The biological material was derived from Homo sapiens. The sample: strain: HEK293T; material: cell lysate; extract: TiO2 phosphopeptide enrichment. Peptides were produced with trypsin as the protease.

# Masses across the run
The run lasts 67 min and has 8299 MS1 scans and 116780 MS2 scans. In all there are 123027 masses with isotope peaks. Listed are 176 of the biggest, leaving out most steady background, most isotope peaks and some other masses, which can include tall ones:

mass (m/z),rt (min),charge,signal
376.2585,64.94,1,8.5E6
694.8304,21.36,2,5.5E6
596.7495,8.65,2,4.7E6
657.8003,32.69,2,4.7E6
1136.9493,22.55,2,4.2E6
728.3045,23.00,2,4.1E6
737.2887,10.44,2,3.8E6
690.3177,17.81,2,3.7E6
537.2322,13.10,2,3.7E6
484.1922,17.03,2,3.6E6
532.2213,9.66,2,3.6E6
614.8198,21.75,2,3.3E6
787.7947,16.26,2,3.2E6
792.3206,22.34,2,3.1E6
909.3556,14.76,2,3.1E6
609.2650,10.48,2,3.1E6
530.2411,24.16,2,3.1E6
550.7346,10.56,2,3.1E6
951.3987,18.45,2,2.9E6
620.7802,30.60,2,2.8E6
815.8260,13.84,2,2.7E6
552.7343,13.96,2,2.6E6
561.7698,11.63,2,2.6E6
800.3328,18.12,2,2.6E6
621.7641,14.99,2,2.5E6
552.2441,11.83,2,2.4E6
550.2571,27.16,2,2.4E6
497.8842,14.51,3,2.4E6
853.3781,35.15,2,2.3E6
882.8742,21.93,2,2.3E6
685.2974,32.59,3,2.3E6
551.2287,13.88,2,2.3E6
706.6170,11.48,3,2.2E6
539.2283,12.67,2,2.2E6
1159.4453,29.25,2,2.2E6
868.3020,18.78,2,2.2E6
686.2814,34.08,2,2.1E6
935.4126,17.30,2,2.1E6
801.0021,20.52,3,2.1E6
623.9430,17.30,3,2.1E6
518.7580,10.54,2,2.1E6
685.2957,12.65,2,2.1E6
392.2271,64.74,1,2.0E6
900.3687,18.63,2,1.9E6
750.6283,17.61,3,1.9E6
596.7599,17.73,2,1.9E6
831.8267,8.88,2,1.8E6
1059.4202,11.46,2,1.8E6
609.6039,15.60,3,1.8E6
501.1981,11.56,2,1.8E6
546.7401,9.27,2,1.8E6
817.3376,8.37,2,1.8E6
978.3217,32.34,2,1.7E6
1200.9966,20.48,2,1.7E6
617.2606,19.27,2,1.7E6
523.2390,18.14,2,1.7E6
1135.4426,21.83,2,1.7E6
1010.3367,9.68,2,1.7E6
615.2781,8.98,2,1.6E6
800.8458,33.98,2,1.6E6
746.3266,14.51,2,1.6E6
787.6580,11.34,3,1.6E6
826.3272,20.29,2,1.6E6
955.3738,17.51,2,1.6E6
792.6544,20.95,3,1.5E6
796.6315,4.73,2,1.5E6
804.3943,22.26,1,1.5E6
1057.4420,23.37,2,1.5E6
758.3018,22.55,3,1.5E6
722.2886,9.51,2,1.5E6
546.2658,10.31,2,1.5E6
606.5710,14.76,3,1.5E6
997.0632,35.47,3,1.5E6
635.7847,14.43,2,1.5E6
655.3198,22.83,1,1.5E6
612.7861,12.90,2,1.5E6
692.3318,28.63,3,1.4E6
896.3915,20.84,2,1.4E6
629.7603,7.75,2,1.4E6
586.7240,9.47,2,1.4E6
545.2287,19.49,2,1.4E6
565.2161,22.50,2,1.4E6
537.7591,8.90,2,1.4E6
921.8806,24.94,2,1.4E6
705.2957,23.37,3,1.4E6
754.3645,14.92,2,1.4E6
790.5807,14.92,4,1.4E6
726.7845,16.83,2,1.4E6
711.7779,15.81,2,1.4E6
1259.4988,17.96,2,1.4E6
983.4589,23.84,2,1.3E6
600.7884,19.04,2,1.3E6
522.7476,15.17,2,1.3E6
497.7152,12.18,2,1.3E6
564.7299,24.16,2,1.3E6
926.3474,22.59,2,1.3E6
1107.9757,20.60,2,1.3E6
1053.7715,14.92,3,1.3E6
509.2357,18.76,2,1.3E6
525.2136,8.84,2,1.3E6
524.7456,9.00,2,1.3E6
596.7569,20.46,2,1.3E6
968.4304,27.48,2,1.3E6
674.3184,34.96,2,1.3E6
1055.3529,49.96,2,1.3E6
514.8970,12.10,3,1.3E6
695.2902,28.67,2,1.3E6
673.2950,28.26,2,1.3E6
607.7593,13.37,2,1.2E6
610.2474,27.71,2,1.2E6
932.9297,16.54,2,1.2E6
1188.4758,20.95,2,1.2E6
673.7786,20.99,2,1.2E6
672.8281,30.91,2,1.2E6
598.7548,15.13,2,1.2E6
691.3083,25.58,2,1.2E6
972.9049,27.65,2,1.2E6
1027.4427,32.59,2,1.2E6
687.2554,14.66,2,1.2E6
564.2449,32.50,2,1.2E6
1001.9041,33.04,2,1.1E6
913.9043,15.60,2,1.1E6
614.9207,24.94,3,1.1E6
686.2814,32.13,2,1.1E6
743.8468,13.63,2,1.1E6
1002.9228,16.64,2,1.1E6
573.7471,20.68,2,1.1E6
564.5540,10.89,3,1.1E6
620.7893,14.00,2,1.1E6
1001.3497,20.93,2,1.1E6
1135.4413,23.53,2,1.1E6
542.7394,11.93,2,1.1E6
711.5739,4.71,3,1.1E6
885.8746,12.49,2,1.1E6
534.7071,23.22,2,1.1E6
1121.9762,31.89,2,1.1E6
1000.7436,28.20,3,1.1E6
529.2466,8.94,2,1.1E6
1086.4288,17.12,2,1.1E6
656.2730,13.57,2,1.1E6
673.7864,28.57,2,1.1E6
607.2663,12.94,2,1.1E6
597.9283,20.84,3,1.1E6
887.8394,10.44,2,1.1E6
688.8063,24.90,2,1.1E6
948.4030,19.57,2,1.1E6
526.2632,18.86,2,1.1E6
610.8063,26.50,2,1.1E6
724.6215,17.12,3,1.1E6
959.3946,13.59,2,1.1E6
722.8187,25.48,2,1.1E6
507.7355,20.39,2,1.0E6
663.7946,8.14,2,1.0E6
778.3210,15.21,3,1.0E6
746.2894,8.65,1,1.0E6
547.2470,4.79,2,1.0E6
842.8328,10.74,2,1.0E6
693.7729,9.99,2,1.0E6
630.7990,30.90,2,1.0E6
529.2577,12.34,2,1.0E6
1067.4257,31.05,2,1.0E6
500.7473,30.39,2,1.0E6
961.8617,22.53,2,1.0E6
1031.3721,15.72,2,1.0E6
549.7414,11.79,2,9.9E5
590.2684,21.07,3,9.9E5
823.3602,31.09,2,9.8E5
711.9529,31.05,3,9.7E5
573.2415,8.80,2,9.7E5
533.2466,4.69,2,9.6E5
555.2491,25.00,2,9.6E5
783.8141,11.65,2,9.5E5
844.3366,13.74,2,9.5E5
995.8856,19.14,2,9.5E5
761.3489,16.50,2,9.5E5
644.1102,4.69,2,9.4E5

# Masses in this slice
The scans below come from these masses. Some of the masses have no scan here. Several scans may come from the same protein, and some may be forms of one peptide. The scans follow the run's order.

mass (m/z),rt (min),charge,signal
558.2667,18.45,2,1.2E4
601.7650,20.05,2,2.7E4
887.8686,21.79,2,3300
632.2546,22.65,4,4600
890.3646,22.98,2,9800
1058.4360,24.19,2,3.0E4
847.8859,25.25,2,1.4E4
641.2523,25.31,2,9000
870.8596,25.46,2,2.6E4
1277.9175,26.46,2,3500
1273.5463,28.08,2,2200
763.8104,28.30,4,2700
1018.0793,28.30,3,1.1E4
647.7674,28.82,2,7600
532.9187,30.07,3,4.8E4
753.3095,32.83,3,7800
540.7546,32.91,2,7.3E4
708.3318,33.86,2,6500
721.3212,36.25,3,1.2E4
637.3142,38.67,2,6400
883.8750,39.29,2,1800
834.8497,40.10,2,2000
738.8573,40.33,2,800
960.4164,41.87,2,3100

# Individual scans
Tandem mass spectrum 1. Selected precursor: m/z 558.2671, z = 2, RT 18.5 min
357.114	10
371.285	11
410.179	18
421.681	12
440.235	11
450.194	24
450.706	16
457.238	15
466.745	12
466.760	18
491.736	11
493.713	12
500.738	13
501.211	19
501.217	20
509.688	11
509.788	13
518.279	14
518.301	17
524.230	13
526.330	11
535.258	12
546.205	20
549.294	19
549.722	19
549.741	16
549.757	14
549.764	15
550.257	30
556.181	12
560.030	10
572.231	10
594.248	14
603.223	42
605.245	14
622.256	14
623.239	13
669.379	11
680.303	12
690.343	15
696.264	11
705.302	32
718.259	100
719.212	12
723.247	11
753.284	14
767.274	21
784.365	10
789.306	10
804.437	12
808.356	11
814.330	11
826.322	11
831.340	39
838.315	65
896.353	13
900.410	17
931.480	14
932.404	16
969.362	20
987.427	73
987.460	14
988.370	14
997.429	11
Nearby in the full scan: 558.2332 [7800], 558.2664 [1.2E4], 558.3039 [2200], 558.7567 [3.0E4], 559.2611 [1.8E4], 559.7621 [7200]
What it could be: {"KGVLDGY(+79.97)GAR": 0.99}
Fragment matches:
546.205  y(4)
549.757  prec-17^2+
603.223  y(5)
718.259  y(6)
831.340  y(7)
987.427  y(9)

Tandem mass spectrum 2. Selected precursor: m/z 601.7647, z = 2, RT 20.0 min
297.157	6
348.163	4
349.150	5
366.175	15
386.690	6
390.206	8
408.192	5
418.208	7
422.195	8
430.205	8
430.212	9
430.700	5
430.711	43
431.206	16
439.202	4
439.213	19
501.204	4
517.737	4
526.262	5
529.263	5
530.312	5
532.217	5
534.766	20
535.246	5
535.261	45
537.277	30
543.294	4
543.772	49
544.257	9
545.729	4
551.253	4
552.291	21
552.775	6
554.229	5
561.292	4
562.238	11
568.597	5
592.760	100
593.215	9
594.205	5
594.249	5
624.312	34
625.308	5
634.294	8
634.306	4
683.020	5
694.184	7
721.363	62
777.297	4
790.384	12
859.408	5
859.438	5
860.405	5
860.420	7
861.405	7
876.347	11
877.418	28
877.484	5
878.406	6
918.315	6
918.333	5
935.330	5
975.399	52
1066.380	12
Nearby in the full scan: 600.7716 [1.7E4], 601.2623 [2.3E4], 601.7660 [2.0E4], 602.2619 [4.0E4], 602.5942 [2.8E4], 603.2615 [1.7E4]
What it could be: {"QVSS(+79.97)PSFTNR": 0.95}
Fragment matches:
297.157  b(3)-18
390.206  y(3)
439.213  y(8)-98^2+
537.277  y(4)
552.775  prec-98^2+
592.760  prec-18^2+
624.312  y(5)
721.363  y(6)
790.384  y(7)-98
877.418  y(8)-98
975.399  y(8)

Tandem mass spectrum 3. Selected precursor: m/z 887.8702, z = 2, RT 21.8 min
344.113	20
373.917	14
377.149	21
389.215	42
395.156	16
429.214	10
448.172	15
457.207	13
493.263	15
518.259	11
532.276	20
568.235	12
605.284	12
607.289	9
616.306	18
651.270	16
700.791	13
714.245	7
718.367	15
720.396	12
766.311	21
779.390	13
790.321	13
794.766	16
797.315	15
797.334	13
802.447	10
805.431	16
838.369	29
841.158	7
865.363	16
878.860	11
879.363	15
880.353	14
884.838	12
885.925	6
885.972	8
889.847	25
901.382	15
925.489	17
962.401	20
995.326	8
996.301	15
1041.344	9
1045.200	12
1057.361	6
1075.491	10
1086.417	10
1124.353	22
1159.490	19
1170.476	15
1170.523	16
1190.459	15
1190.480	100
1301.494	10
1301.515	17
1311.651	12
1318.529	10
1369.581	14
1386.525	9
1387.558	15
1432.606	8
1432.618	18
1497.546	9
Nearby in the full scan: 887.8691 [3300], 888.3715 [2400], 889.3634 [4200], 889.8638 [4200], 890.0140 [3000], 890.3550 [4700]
What it could be: {"NNDLQDNY(+79.97)LSEQNK": 0.90}
Fragment matches:
389.215  y(3)
457.207  b(4)
518.259  y(4)
568.235  b(5)-17
605.284  y(5)
718.367  y(6)
797.315  b(7)-17
878.860  prec-18^2+
879.363  prec-17^2+
1057.361  b(8)
1190.480  y(9)
1301.494  y(10)-17
1318.529  y(10)
1386.525  b(11)
1497.546  b(12)-17

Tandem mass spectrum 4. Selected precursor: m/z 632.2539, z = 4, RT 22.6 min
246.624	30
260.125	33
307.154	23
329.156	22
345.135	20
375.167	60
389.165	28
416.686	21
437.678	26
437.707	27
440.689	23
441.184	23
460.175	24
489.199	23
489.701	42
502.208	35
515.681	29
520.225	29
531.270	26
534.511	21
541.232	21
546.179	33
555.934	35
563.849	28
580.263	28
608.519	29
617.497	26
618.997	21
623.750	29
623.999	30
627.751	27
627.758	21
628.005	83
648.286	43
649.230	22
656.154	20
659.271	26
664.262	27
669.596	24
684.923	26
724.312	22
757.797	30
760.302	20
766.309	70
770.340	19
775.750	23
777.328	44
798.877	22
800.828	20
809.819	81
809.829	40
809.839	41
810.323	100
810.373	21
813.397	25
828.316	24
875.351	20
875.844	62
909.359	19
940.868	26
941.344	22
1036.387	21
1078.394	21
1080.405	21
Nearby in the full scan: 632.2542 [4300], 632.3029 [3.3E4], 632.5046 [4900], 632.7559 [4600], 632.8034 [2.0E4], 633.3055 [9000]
What it could be: {"AHHSSQEMSSEYREY(+79.97)ADSFGK": 0.60, "AHHSSQEMSSEY(+79.97)REYADSFGK": 0.30}
These differ only in where the modification sits.
Fragment matches under the best match:
389.165  b(7)^2+
489.199  b(9)-18^2+
502.208  b(5)-18
520.225  b(5)
627.751  prec-18^4+
628.005  prec-17^4+
648.286  b(6)
669.596  y(16)^3+
757.797  y(12)-17^2+
760.302  b(7)-17
766.309  y(12)^2+
777.328  b(7)
800.828  y(13)-18^2+
809.829  y(13)^2+
875.351  y(14)^2+
1036.387  b(17)-17^2+

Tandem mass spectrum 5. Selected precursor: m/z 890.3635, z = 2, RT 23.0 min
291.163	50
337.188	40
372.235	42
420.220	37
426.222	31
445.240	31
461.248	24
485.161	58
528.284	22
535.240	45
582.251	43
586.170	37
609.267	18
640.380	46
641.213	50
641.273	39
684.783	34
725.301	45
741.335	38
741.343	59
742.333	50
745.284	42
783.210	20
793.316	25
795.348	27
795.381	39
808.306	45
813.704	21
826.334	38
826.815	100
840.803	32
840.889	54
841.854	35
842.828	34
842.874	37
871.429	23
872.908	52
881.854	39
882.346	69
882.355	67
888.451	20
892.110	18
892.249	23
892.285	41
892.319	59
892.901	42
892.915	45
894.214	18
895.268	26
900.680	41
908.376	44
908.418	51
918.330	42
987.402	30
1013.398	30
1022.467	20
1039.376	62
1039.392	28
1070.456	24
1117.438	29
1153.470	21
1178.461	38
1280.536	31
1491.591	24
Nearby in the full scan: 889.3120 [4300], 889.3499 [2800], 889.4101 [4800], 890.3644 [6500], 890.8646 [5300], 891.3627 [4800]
What it could be: {"KGAY(+79.97)GALMDEEDEGSK": 0.90}
Fragment matches:
535.240  y(5)
741.335  b(7)
745.284  b(13)^2+
793.316  y(7)
808.306  b(15)-18^2+
881.854  prec-17^2+
882.355  prec-17^2+ 13C
987.402  b(9)
1039.392  y(9)
1280.536  y(12)

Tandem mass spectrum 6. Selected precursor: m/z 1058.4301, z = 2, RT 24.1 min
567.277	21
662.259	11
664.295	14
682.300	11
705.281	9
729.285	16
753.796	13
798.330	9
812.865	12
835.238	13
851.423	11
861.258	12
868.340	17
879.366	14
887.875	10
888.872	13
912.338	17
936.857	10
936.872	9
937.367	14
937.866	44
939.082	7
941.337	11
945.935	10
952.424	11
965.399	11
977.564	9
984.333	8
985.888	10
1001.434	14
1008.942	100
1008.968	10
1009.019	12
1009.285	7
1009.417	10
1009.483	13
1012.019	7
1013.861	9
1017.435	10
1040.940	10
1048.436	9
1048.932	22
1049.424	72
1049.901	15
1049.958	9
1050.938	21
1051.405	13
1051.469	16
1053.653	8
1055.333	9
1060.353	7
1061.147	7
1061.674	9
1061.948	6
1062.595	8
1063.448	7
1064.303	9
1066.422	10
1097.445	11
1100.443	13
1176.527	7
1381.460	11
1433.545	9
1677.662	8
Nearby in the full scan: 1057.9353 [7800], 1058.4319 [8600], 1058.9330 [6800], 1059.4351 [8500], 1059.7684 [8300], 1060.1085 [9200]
What it could be: {"AVIHY(+79.97)RDDETMY(+79.97)VESK": 0.80, "AVIHY(+79.97)RDDETMYVES(+79.97)K": 0.10}
These differ only in where the modification sits.
Fragment matches under the best match:
664.295  b(5)
705.281  y(5)
868.340  b(13)-18^2+
937.367  y(7)
1049.424  prec-18^2+
1049.901  prec-17^2+
1066.422  y(8)

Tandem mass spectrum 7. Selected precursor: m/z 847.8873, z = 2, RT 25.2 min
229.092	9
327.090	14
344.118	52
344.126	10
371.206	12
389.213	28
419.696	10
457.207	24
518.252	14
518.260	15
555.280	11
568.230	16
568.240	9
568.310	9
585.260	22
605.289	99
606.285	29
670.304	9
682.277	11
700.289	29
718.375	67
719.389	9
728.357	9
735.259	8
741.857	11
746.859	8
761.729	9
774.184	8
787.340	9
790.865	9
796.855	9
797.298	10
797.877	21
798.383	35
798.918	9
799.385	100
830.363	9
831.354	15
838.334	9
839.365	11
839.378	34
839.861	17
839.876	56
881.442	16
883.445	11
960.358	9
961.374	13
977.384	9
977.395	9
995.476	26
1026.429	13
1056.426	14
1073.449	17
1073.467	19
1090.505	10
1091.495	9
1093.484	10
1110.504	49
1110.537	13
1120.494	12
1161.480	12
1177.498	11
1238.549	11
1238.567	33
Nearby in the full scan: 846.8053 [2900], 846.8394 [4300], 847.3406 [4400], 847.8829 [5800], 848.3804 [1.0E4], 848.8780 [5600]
Compared with scan 3, the neutral mass is about 79.97 Da lighter. Shared peaks include that scan's b(4), y(3), y(4), y(5) and y(6). Moved by the same mass: scan 3's b(8) to 977.395, y(9) to 1110.504, y(10) to 1238.567.
What it could be: {"NNDLQDNYLSEQNK": 0.99}
Fragment matches:
229.092  b(2)
327.090  b(3)-17
344.118  b(3)
371.206  y(3)-18
389.213  y(3)
457.207  b(4)
518.260  y(4)
568.240  b(5)-17
585.260  b(5)
605.289  y(5)
682.277  b(6)-18
700.289  b(6)
718.375  y(6)
790.865  y(13)^2+
797.298  b(7)-17
839.365  prec-17^2+
839.861  prec-17^2+ 13C
881.442  y(7)
960.358  b(8)-17
977.395  b(8)
995.476  y(8)
1073.449  b(9)-17
1093.484  y(9)-17
1110.504  y(9)
1177.498  b(10)
1238.567  y(10)

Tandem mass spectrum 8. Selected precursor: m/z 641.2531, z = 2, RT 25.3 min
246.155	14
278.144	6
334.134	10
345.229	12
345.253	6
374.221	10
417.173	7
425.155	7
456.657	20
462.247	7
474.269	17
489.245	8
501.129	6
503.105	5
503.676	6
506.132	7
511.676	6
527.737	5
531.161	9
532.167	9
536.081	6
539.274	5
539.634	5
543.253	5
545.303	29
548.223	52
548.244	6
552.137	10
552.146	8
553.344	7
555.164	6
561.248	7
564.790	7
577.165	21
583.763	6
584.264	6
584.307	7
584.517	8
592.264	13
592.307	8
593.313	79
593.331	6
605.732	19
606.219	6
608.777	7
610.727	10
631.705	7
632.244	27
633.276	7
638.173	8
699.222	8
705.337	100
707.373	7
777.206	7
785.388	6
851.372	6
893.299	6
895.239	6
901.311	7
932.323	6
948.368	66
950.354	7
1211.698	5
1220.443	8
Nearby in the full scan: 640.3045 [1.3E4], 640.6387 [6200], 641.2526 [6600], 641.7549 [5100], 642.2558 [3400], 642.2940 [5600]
What it could be: {"ADFY(+79.97)C(+57.02)AEVAR": 0.99}
Fragment matches:
246.155  y(2)
334.134  b(3)
345.229  y(3)
474.269  y(4)
506.132  internal-DFY(+79.97)
545.303  y(5)
548.223  y(8)^2+
577.165  b(4)
592.264  prec-98^2+
605.732  y(9)^2+
632.244  prec-18^2+
705.337  y(6)
948.368  y(7)

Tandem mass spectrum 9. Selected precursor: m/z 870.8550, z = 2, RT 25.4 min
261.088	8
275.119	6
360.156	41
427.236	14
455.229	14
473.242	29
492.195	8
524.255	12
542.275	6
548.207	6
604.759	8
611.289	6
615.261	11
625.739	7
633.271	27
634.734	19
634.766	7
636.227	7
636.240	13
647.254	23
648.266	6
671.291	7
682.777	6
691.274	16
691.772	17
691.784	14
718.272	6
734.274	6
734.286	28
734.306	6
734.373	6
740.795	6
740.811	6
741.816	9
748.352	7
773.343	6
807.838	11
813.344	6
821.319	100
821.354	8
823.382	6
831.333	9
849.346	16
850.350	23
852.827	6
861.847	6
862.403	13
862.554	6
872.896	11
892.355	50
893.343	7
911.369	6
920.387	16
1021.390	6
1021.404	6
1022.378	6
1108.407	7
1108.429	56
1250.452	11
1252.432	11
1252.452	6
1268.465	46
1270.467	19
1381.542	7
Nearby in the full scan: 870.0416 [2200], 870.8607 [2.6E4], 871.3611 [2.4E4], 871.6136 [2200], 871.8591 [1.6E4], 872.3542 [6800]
What it could be: {"EMVIC(+57.02)SEASSTY(+79.97)QR": 0.99}
Fragment matches:
261.088  b(2)
360.156  b(3)
455.229  b(4)-18
473.242  b(4)
615.261  b(5)-18
633.271  b(5)
634.734  y(10)^2+
647.254  y(4)
691.274  y(11)^2+
691.772  y(11)^2+ 13C
734.286  y(5)
740.811  y(12)^2+
821.319  y(6)
821.354  a(7)
831.333  b(7)-18
849.346  b(7)
861.847  prec-18^2+
892.355  y(7)
920.387  b(8)
1021.404  y(8)
1108.429  y(9)
1250.452  y(10)-18
1268.465  y(10)
1381.542  y(11)

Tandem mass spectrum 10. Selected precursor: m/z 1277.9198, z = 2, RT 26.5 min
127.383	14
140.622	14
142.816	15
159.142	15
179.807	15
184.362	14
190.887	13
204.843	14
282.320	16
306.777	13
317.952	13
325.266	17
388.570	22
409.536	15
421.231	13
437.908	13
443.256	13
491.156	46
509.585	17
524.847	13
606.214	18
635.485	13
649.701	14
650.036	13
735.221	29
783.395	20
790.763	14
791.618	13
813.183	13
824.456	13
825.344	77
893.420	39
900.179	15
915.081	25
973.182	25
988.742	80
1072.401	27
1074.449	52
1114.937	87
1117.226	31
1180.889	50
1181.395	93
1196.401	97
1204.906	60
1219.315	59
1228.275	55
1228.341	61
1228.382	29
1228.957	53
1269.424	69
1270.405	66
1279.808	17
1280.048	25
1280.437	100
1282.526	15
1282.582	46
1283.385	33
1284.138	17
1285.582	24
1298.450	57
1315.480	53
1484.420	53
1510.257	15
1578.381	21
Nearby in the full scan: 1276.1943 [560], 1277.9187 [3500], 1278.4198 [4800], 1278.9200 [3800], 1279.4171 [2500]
What it could be: {"GGM(+15.99)NDDEDFY(+79.97)DEDMGDGGGGSYR": 0.60}
Fragment matches:
491.156  b(5)
735.221  b(7)
825.344  y(9)
1298.450  y(13)-17
1315.480  y(13)
1484.420  b(12)

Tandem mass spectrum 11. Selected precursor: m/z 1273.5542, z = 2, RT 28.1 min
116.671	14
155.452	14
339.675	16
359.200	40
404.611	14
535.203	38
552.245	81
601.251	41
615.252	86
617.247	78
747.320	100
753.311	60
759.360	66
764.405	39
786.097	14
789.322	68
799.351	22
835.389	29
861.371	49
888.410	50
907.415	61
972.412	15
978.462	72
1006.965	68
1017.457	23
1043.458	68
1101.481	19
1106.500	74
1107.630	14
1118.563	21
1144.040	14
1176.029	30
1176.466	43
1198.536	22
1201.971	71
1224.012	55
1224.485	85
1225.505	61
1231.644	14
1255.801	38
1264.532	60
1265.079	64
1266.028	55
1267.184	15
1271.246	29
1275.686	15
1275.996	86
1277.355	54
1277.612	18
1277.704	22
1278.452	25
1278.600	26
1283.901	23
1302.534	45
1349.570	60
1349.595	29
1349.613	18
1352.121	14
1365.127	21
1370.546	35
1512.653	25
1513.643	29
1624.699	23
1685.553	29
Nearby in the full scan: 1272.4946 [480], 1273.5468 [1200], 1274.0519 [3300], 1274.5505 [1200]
What it could be: {"ESETSVTTAQAAGDPEY(+79.97)LEQPSR": 0.90}
Fragment matches:
359.200  y(3)
615.252  b(6)-18
835.389  b(8)
888.410  b(9)-18
972.412  y(7)
1006.965  y(18)^2+
1017.457  b(10)-17
1101.481  y(8)
1198.536  y(9)
1264.532  prec-18^2+
1370.546  y(11)
1512.653  y(13)
1513.643  y(13) 13C

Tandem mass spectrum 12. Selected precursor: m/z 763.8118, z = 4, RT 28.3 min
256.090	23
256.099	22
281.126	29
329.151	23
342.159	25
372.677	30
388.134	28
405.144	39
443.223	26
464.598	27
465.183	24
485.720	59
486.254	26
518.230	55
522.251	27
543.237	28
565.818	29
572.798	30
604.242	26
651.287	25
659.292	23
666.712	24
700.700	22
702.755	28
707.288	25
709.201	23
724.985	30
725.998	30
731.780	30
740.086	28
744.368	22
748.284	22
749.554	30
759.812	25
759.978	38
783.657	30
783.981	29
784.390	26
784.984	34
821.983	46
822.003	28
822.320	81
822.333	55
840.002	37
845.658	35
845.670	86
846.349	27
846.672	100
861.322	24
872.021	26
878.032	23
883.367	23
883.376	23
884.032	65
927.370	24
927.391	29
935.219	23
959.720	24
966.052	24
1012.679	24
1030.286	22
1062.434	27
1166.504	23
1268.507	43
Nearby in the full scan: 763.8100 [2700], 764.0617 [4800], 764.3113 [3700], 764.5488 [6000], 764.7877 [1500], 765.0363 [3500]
What it could be: {"GTDMLADGGDGGEFDREDEDPEY(+79.97)KPTR": 0.90}
Fragment matches:
256.090  b(3)-18
372.677  y(5)^2+
405.144  b(4)
485.720  y(7)^2+
518.230  b(5)
543.237  y(8)^2+
707.288  y(17)^3+
749.554  y(26)^4+
783.657  y(20)^3+
821.983  y(21)^3+
822.320  y(21)^3+ 13C
845.670  y(22)^3+
883.367  y(23)^3+

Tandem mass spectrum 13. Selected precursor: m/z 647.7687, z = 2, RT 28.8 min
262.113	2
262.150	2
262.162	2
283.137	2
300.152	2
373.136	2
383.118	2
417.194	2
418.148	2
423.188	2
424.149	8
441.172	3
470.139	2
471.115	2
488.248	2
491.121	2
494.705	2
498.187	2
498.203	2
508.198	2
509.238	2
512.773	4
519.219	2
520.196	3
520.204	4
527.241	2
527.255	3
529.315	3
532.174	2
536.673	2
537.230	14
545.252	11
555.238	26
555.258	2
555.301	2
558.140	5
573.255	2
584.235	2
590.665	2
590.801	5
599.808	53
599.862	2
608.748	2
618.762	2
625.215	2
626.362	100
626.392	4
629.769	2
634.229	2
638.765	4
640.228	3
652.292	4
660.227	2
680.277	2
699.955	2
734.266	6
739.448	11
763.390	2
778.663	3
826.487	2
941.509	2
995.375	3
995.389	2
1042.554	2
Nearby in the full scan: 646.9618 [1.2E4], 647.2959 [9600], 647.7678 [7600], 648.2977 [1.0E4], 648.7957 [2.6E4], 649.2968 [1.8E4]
What it could be: {"IGEGGFGC(+57.02)VY(+79.97)R": 0.90}
Fragment matches:
300.152  b(3)
418.148  y(2)
441.172  y(6)^2+
498.187  y(8)^2+
638.765  prec-18^2+
660.227  y(4)-17
734.266  y(5)
995.375  y(8)

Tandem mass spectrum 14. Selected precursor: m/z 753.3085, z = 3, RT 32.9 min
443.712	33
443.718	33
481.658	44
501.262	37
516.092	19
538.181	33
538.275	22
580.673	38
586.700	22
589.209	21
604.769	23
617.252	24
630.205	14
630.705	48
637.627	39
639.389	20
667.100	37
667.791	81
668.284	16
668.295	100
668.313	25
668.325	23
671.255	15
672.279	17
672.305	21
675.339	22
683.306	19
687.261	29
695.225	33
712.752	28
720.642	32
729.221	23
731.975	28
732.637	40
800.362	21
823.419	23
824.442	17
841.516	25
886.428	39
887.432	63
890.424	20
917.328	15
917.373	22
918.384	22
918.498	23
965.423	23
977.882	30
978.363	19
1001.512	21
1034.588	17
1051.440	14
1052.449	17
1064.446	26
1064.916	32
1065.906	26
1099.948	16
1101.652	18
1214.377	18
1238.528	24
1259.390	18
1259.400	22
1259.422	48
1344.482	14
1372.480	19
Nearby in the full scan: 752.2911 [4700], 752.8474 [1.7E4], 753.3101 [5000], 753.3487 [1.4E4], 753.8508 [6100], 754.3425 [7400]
What it could be: {"REDESY(+79.97)GY(+79.97)VLPNHMM(+15.99)LK": 0.50, "REDESY(+79.97)GY(+79.97)VLPNHM(+15.99)MLK": 0.40}
These differ only in where the modification sits.
Fragment matches under the best match:
443.718  y(7)^2+
538.275  y(4)
580.673  b(8)^2+
617.252  b(5)
630.205  b(9)^2+
675.339  y(5)
720.642  prec-98^3+
731.975  prec-64^3+
886.428  y(7)
977.882  y(15)-18^2+
978.363  y(15)-17^2+
1034.588  y(9)-64
1259.400  b(9)
1372.480  b(10)

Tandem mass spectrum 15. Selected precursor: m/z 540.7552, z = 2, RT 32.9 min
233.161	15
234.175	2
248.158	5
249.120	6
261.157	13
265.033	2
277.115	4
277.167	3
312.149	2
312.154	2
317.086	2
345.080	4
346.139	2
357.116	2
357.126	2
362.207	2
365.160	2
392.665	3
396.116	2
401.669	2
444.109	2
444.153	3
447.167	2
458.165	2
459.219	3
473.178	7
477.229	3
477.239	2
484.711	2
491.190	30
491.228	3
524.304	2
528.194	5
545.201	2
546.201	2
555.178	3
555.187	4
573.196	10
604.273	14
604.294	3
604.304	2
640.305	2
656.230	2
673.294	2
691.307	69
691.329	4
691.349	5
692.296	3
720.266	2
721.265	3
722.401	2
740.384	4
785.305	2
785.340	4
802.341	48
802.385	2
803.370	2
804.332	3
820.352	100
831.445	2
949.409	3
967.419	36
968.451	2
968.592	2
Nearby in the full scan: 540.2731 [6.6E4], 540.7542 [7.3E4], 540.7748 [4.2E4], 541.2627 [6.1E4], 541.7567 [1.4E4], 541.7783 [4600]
What it could be: {"LFESLY(+79.97)TK": 0.99}
Fragment matches:
233.161  a(2)
248.158  y(2)
261.157  b(2)
362.207  a(3)
401.669  y(6)-18^2+
444.153  internal-SLY(+79.97)
458.165  internal-LY(+79.97)T
459.219  b(4)-18
473.178  y(3)-18
477.239  b(4)
491.190  y(3)
545.201  internal-SLY(+79.97)T
573.196  internal-ESLY(+79.97)
604.273  y(4)
673.294  y(5)-18
691.307  y(5)
802.341  y(6)-18
820.352  y(6)
949.409  y(7)-18
967.419  y(7)

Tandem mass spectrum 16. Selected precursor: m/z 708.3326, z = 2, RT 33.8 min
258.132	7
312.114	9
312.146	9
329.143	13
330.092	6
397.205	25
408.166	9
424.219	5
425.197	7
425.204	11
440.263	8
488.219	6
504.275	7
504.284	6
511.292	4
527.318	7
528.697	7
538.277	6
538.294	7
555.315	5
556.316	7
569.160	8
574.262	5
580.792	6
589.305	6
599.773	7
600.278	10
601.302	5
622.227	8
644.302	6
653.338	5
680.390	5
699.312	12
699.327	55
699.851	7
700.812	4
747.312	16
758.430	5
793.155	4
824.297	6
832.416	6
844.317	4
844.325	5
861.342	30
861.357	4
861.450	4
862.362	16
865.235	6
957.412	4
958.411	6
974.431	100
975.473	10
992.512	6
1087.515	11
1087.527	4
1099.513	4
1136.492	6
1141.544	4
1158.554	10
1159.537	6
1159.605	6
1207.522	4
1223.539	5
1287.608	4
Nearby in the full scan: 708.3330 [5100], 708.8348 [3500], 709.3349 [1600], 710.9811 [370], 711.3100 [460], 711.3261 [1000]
What it could be: {"QEAILNY(+79.97)ESLR": 0.99}
Fragment matches:
312.114  b(3)-17
329.143  b(3)
424.219  b(4)-18
425.204  b(4)-17
504.275  y(4)
527.318  a(5)
538.294  b(5)-17
555.315  b(5)
644.302  y(10)^2+
699.327  prec-18^2+
747.312  y(5)
844.325  y(6)-17
861.357  y(6)
957.412  y(7)-17
974.431  y(7)
1087.515  y(8)
1141.544  y(9)-17
1158.554  y(9)
1223.539  b(10)-18
1287.608  y(10)

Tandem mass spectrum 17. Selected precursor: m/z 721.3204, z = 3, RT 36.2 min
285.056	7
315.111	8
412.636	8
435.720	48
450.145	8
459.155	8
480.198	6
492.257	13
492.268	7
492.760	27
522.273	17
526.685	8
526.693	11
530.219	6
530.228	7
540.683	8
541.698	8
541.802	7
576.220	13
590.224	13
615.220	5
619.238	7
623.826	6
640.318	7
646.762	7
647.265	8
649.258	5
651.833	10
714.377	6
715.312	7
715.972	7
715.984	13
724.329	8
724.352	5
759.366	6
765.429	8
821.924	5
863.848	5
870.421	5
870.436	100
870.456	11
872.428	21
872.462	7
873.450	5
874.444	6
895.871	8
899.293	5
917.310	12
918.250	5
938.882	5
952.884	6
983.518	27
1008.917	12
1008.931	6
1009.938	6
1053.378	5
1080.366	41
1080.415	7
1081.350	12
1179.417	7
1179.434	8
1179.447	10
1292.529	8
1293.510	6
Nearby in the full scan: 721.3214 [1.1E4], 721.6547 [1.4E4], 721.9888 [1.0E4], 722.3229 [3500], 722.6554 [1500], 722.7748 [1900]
What it could be: {"REDESY(+79.97)GYVLPNHMMLK": 0.90}
Fragment matches:
435.720  y(7)^2+
450.145  b(7)-18^2+
459.155  b(7)^2+
492.257  y(8)^2+
522.273  y(4)
530.219  b(4)
540.683  b(8)^2+
541.802  y(9)^2+
590.224  b(9)^2+
646.762  b(10)^2+
647.265  b(10)^2+ 13C
651.833  y(11)^2+
715.312  prec-18^3+
724.329  internal-PNHMML
870.436  y(7)
899.293  b(7)-18
917.310  b(7)
983.518  y(8)
1080.366  b(8)
1179.434  b(9)
1292.529  b(10)

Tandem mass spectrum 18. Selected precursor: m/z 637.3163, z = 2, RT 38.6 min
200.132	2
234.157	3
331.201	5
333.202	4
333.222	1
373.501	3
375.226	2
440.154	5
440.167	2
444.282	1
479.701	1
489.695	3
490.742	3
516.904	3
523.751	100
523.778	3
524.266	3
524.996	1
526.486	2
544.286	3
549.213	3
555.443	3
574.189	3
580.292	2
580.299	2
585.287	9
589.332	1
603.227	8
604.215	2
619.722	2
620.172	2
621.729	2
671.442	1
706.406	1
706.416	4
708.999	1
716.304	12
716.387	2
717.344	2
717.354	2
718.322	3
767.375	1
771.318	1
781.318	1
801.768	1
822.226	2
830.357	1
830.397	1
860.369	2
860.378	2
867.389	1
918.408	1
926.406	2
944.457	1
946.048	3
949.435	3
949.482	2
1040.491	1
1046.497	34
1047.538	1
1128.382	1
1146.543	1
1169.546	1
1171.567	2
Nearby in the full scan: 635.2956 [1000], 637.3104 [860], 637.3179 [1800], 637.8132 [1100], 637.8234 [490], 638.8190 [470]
What it could be: {"NLPY(+79.97)VYIPSK": 0.98}
Fragment matches:
331.201  y(3)
444.282  y(4)
523.751  y(8)^2+
580.292  y(9)^2+
589.332  y(5)-18
603.227  internal-PY(+79.97)VY
706.416  y(6)
716.304  internal-PY(+79.97)VYI
830.357  b(6)
926.406  b(7)-17
949.435  y(7)
1040.491  b(8)
1046.497  y(8)

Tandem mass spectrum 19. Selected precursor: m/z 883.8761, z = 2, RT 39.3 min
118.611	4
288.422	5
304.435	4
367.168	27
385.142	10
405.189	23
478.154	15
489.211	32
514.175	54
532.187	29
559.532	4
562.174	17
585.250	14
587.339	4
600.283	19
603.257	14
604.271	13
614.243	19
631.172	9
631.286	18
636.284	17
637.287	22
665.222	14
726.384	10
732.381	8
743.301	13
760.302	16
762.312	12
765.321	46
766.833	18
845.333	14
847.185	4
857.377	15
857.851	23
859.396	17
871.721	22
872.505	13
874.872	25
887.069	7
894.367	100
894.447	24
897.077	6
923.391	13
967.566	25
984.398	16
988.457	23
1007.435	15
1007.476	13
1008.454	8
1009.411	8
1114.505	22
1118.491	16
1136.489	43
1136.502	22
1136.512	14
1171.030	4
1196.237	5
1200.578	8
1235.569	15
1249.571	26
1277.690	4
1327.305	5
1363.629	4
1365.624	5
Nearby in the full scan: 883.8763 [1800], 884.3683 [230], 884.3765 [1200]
What it could be: {"ESGEEVEIEEFY(+79.97)VK": 0.99}
Fragment matches:
385.142  b(4)-18
489.211  y(3)
514.175  b(5)-18
532.187  b(5)
636.284  y(4)
760.302  b(7)
765.321  y(5)
766.833  y(12)-18^2+
874.872  prec-18^2+
894.367  y(6)
1007.435  y(7)
1118.491  y(8)-18
1136.489  y(8)
1235.569  y(9)

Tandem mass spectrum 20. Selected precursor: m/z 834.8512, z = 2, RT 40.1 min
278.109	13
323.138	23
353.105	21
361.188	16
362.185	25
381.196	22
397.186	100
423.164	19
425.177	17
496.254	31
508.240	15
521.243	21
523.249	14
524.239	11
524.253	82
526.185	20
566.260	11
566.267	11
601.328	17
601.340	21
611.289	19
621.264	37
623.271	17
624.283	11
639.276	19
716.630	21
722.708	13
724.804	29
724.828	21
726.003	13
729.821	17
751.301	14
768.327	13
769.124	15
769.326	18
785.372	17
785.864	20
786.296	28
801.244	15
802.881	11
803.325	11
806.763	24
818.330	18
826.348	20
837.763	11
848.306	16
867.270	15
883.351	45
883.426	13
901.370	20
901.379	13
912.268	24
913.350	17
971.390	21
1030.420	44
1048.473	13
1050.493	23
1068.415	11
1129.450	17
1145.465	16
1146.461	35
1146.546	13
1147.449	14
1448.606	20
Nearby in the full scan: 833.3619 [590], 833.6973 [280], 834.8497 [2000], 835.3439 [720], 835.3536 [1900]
What it could be: {"GYGFVDFDS(+79.97)PSAAQK": 0.95}
Fragment matches:
278.109  b(3)
397.186  a(4)
425.177  b(4)
496.254  a(5)
524.239  y(10)-98^2+
524.253  b(5)
601.328  y(6)
621.264  b(6)-18
639.276  b(6)
724.804  y(13)^2+
751.301  y(7)-17
768.327  y(7)
785.372  y(8)-98
785.864  prec-98^2+
883.351  y(8)
901.370  b(8)
1030.420  y(9)
1146.546  y(11)-98
1448.606  y(13)

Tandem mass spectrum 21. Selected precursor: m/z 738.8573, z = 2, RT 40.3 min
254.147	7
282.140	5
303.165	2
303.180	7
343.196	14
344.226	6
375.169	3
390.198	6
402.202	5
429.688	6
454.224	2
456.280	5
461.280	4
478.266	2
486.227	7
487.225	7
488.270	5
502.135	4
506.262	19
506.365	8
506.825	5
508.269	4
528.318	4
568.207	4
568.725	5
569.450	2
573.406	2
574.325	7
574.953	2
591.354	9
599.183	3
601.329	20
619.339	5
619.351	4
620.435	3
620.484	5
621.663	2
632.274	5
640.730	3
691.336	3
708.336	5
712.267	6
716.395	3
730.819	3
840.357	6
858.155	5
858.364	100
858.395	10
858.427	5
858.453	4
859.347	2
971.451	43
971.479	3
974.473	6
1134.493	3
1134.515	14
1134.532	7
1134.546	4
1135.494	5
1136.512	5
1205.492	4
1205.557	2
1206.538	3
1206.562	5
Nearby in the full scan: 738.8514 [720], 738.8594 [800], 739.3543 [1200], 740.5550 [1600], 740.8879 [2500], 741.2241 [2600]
What it could be: {"GTLAYLPEEY(+79.97)IK": 0.99}
Fragment matches:
254.147  b(3)-18
343.196  b(4)
429.688  y(6)^2+
461.280  internal-LAYL
478.266  a(5)
486.227  y(7)^2+
506.262  b(5)
591.354  a(6)
601.329  b(6)-18
619.351  b(6)
632.274  y(4)
716.395  b(7)
840.357  y(6)-18
858.364  y(6)
971.451  y(7)
974.473  b(9)
1134.515  y(8)
1205.557  y(9)

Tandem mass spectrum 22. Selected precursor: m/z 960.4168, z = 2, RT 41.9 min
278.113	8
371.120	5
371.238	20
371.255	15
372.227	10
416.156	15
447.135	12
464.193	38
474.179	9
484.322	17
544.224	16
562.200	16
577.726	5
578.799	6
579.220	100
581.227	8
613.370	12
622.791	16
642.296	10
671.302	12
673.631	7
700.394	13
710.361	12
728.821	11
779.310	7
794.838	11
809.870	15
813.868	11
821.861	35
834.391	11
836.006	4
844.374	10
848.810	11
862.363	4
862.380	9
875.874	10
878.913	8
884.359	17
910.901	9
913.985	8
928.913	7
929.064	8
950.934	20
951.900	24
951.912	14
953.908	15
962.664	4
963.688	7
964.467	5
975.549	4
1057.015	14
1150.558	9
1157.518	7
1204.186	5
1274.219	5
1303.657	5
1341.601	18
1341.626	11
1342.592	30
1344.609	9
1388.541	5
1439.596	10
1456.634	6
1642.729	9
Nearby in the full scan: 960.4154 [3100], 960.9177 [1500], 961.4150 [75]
What it could be: {"YNWDPSVY(+79.97)DSELPVR": 0.99}
Fragment matches:
278.113  b(2)
371.238  y(3)
416.156  internal-NWD
464.193  b(3)
484.322  y(4)
562.200  b(4)-17
579.220  b(4)
613.370  y(5)
622.791  y(10)^2+
671.302  y(11)^2+
700.394  y(6)
728.821  y(12)^2+
821.861  y(13)^2+
844.374  b(7)-18
862.380  b(7)
951.900  prec-17^2+
1157.518  y(9)
1341.601  y(11)
1439.596  y(12)-17
1456.634  y(12)
1642.729  y(13)

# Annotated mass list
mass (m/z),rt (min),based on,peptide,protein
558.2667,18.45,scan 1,KGVLDGY(+79.97)GAR,NFX1
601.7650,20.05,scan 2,QVSS(+79.97)PSFTNR,LUZP1
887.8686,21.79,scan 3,NNDLQDNY(+79.97)LSEQNK,LUZP1
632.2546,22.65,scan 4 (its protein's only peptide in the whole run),AHHSSQEMSSEYREY(+79.97)ADSFGK (site uncertain),PCYT2 (rests on one peptide)
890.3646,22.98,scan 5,KGAY(+79.97)GALMDEEDEGSK,CHD7 (or a close relative)
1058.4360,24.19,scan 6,AVIHY(+79.97)RDDETMY(+79.97)VESK (site uncertain),ARPC2
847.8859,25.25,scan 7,NNDLQDNYLSEQNK,LUZP1
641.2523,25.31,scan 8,ADFY(+79.97)C(+57.02)AEVAR,CCDC97
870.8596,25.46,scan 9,EMVIC(+57.02)SEASSTY(+79.97)QR,NFX1
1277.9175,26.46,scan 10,GGM(+15.99)NDDEDFY(+79.97)DEDMGDGGGGSYR (uncertain),"ZC3H4, if the peptide is right"
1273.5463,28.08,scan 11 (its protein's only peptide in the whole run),ESETSVTTAQAAGDPEY(+79.97)LEQPSR,USP25 (rests on one peptide)
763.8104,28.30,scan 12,GTDMLADGGDGGEFDREDEDPEY(+79.97)KPTR,CHD7
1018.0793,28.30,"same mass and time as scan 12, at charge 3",GTDMLADGGDGGEFDREDEDPEY(+79.97)KPTR,CHD7
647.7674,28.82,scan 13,IGEGGFGC(+57.02)VY(+79.97)R,IRAK1
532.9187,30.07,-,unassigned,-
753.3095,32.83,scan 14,REDESY(+79.97)GY(+79.97)VLPNHMM(+15.99)LK (site uncertain),EXOSC10
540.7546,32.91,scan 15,LFESLY(+79.97)TK,RBM27
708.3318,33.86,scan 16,QEAILNY(+79.97)ESLR,GCC2
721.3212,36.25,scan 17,REDESY(+79.97)GYVLPNHMMLK,EXOSC10
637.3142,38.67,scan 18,NLPY(+79.97)VYIPSK,NHP2
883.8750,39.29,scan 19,ESGEEVEIEEFY(+79.97)VK,CHD7
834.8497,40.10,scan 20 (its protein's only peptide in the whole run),GYGFVDFDS(+79.97)PSAAQK,RBMS2 (rests on one peptide)
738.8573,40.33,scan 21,GTLAYLPEEY(+79.97)IK,IRAK1
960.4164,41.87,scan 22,YNWDPSVY(+79.97)DSELPVR,DEAF1

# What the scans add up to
- Scans 1 and 9: 2 peptides of Transcriptional repressor NF-X1 (NFX1, Q12986). These scans cover residues 225-234 and 897-910 of its 1120 residues.
- Scans 2, 3 and 7: 2 peptides of Leucine zipper protein 1 (LUZP1, Q86V48). These scans cover residues 319-332 and 420-429 of its 1076 residues.
- Scans 5, 12 and 19: 3 peptides of Chromodomain-helicase-DNA-binding protein 7 (CHD7, Q9P2D1). These scans cover residues 816-829, 1466-1481 and 1835-1861 of its 2997 residues. 1 of the peptides could also come from a close relative.
- Scans 13 and 21: 2 peptides of Interleukin-1 receptor-associated kinase 1 (IRAK1, P51617). These scans cover residues 218-228 and 386-397 of its 712 residues.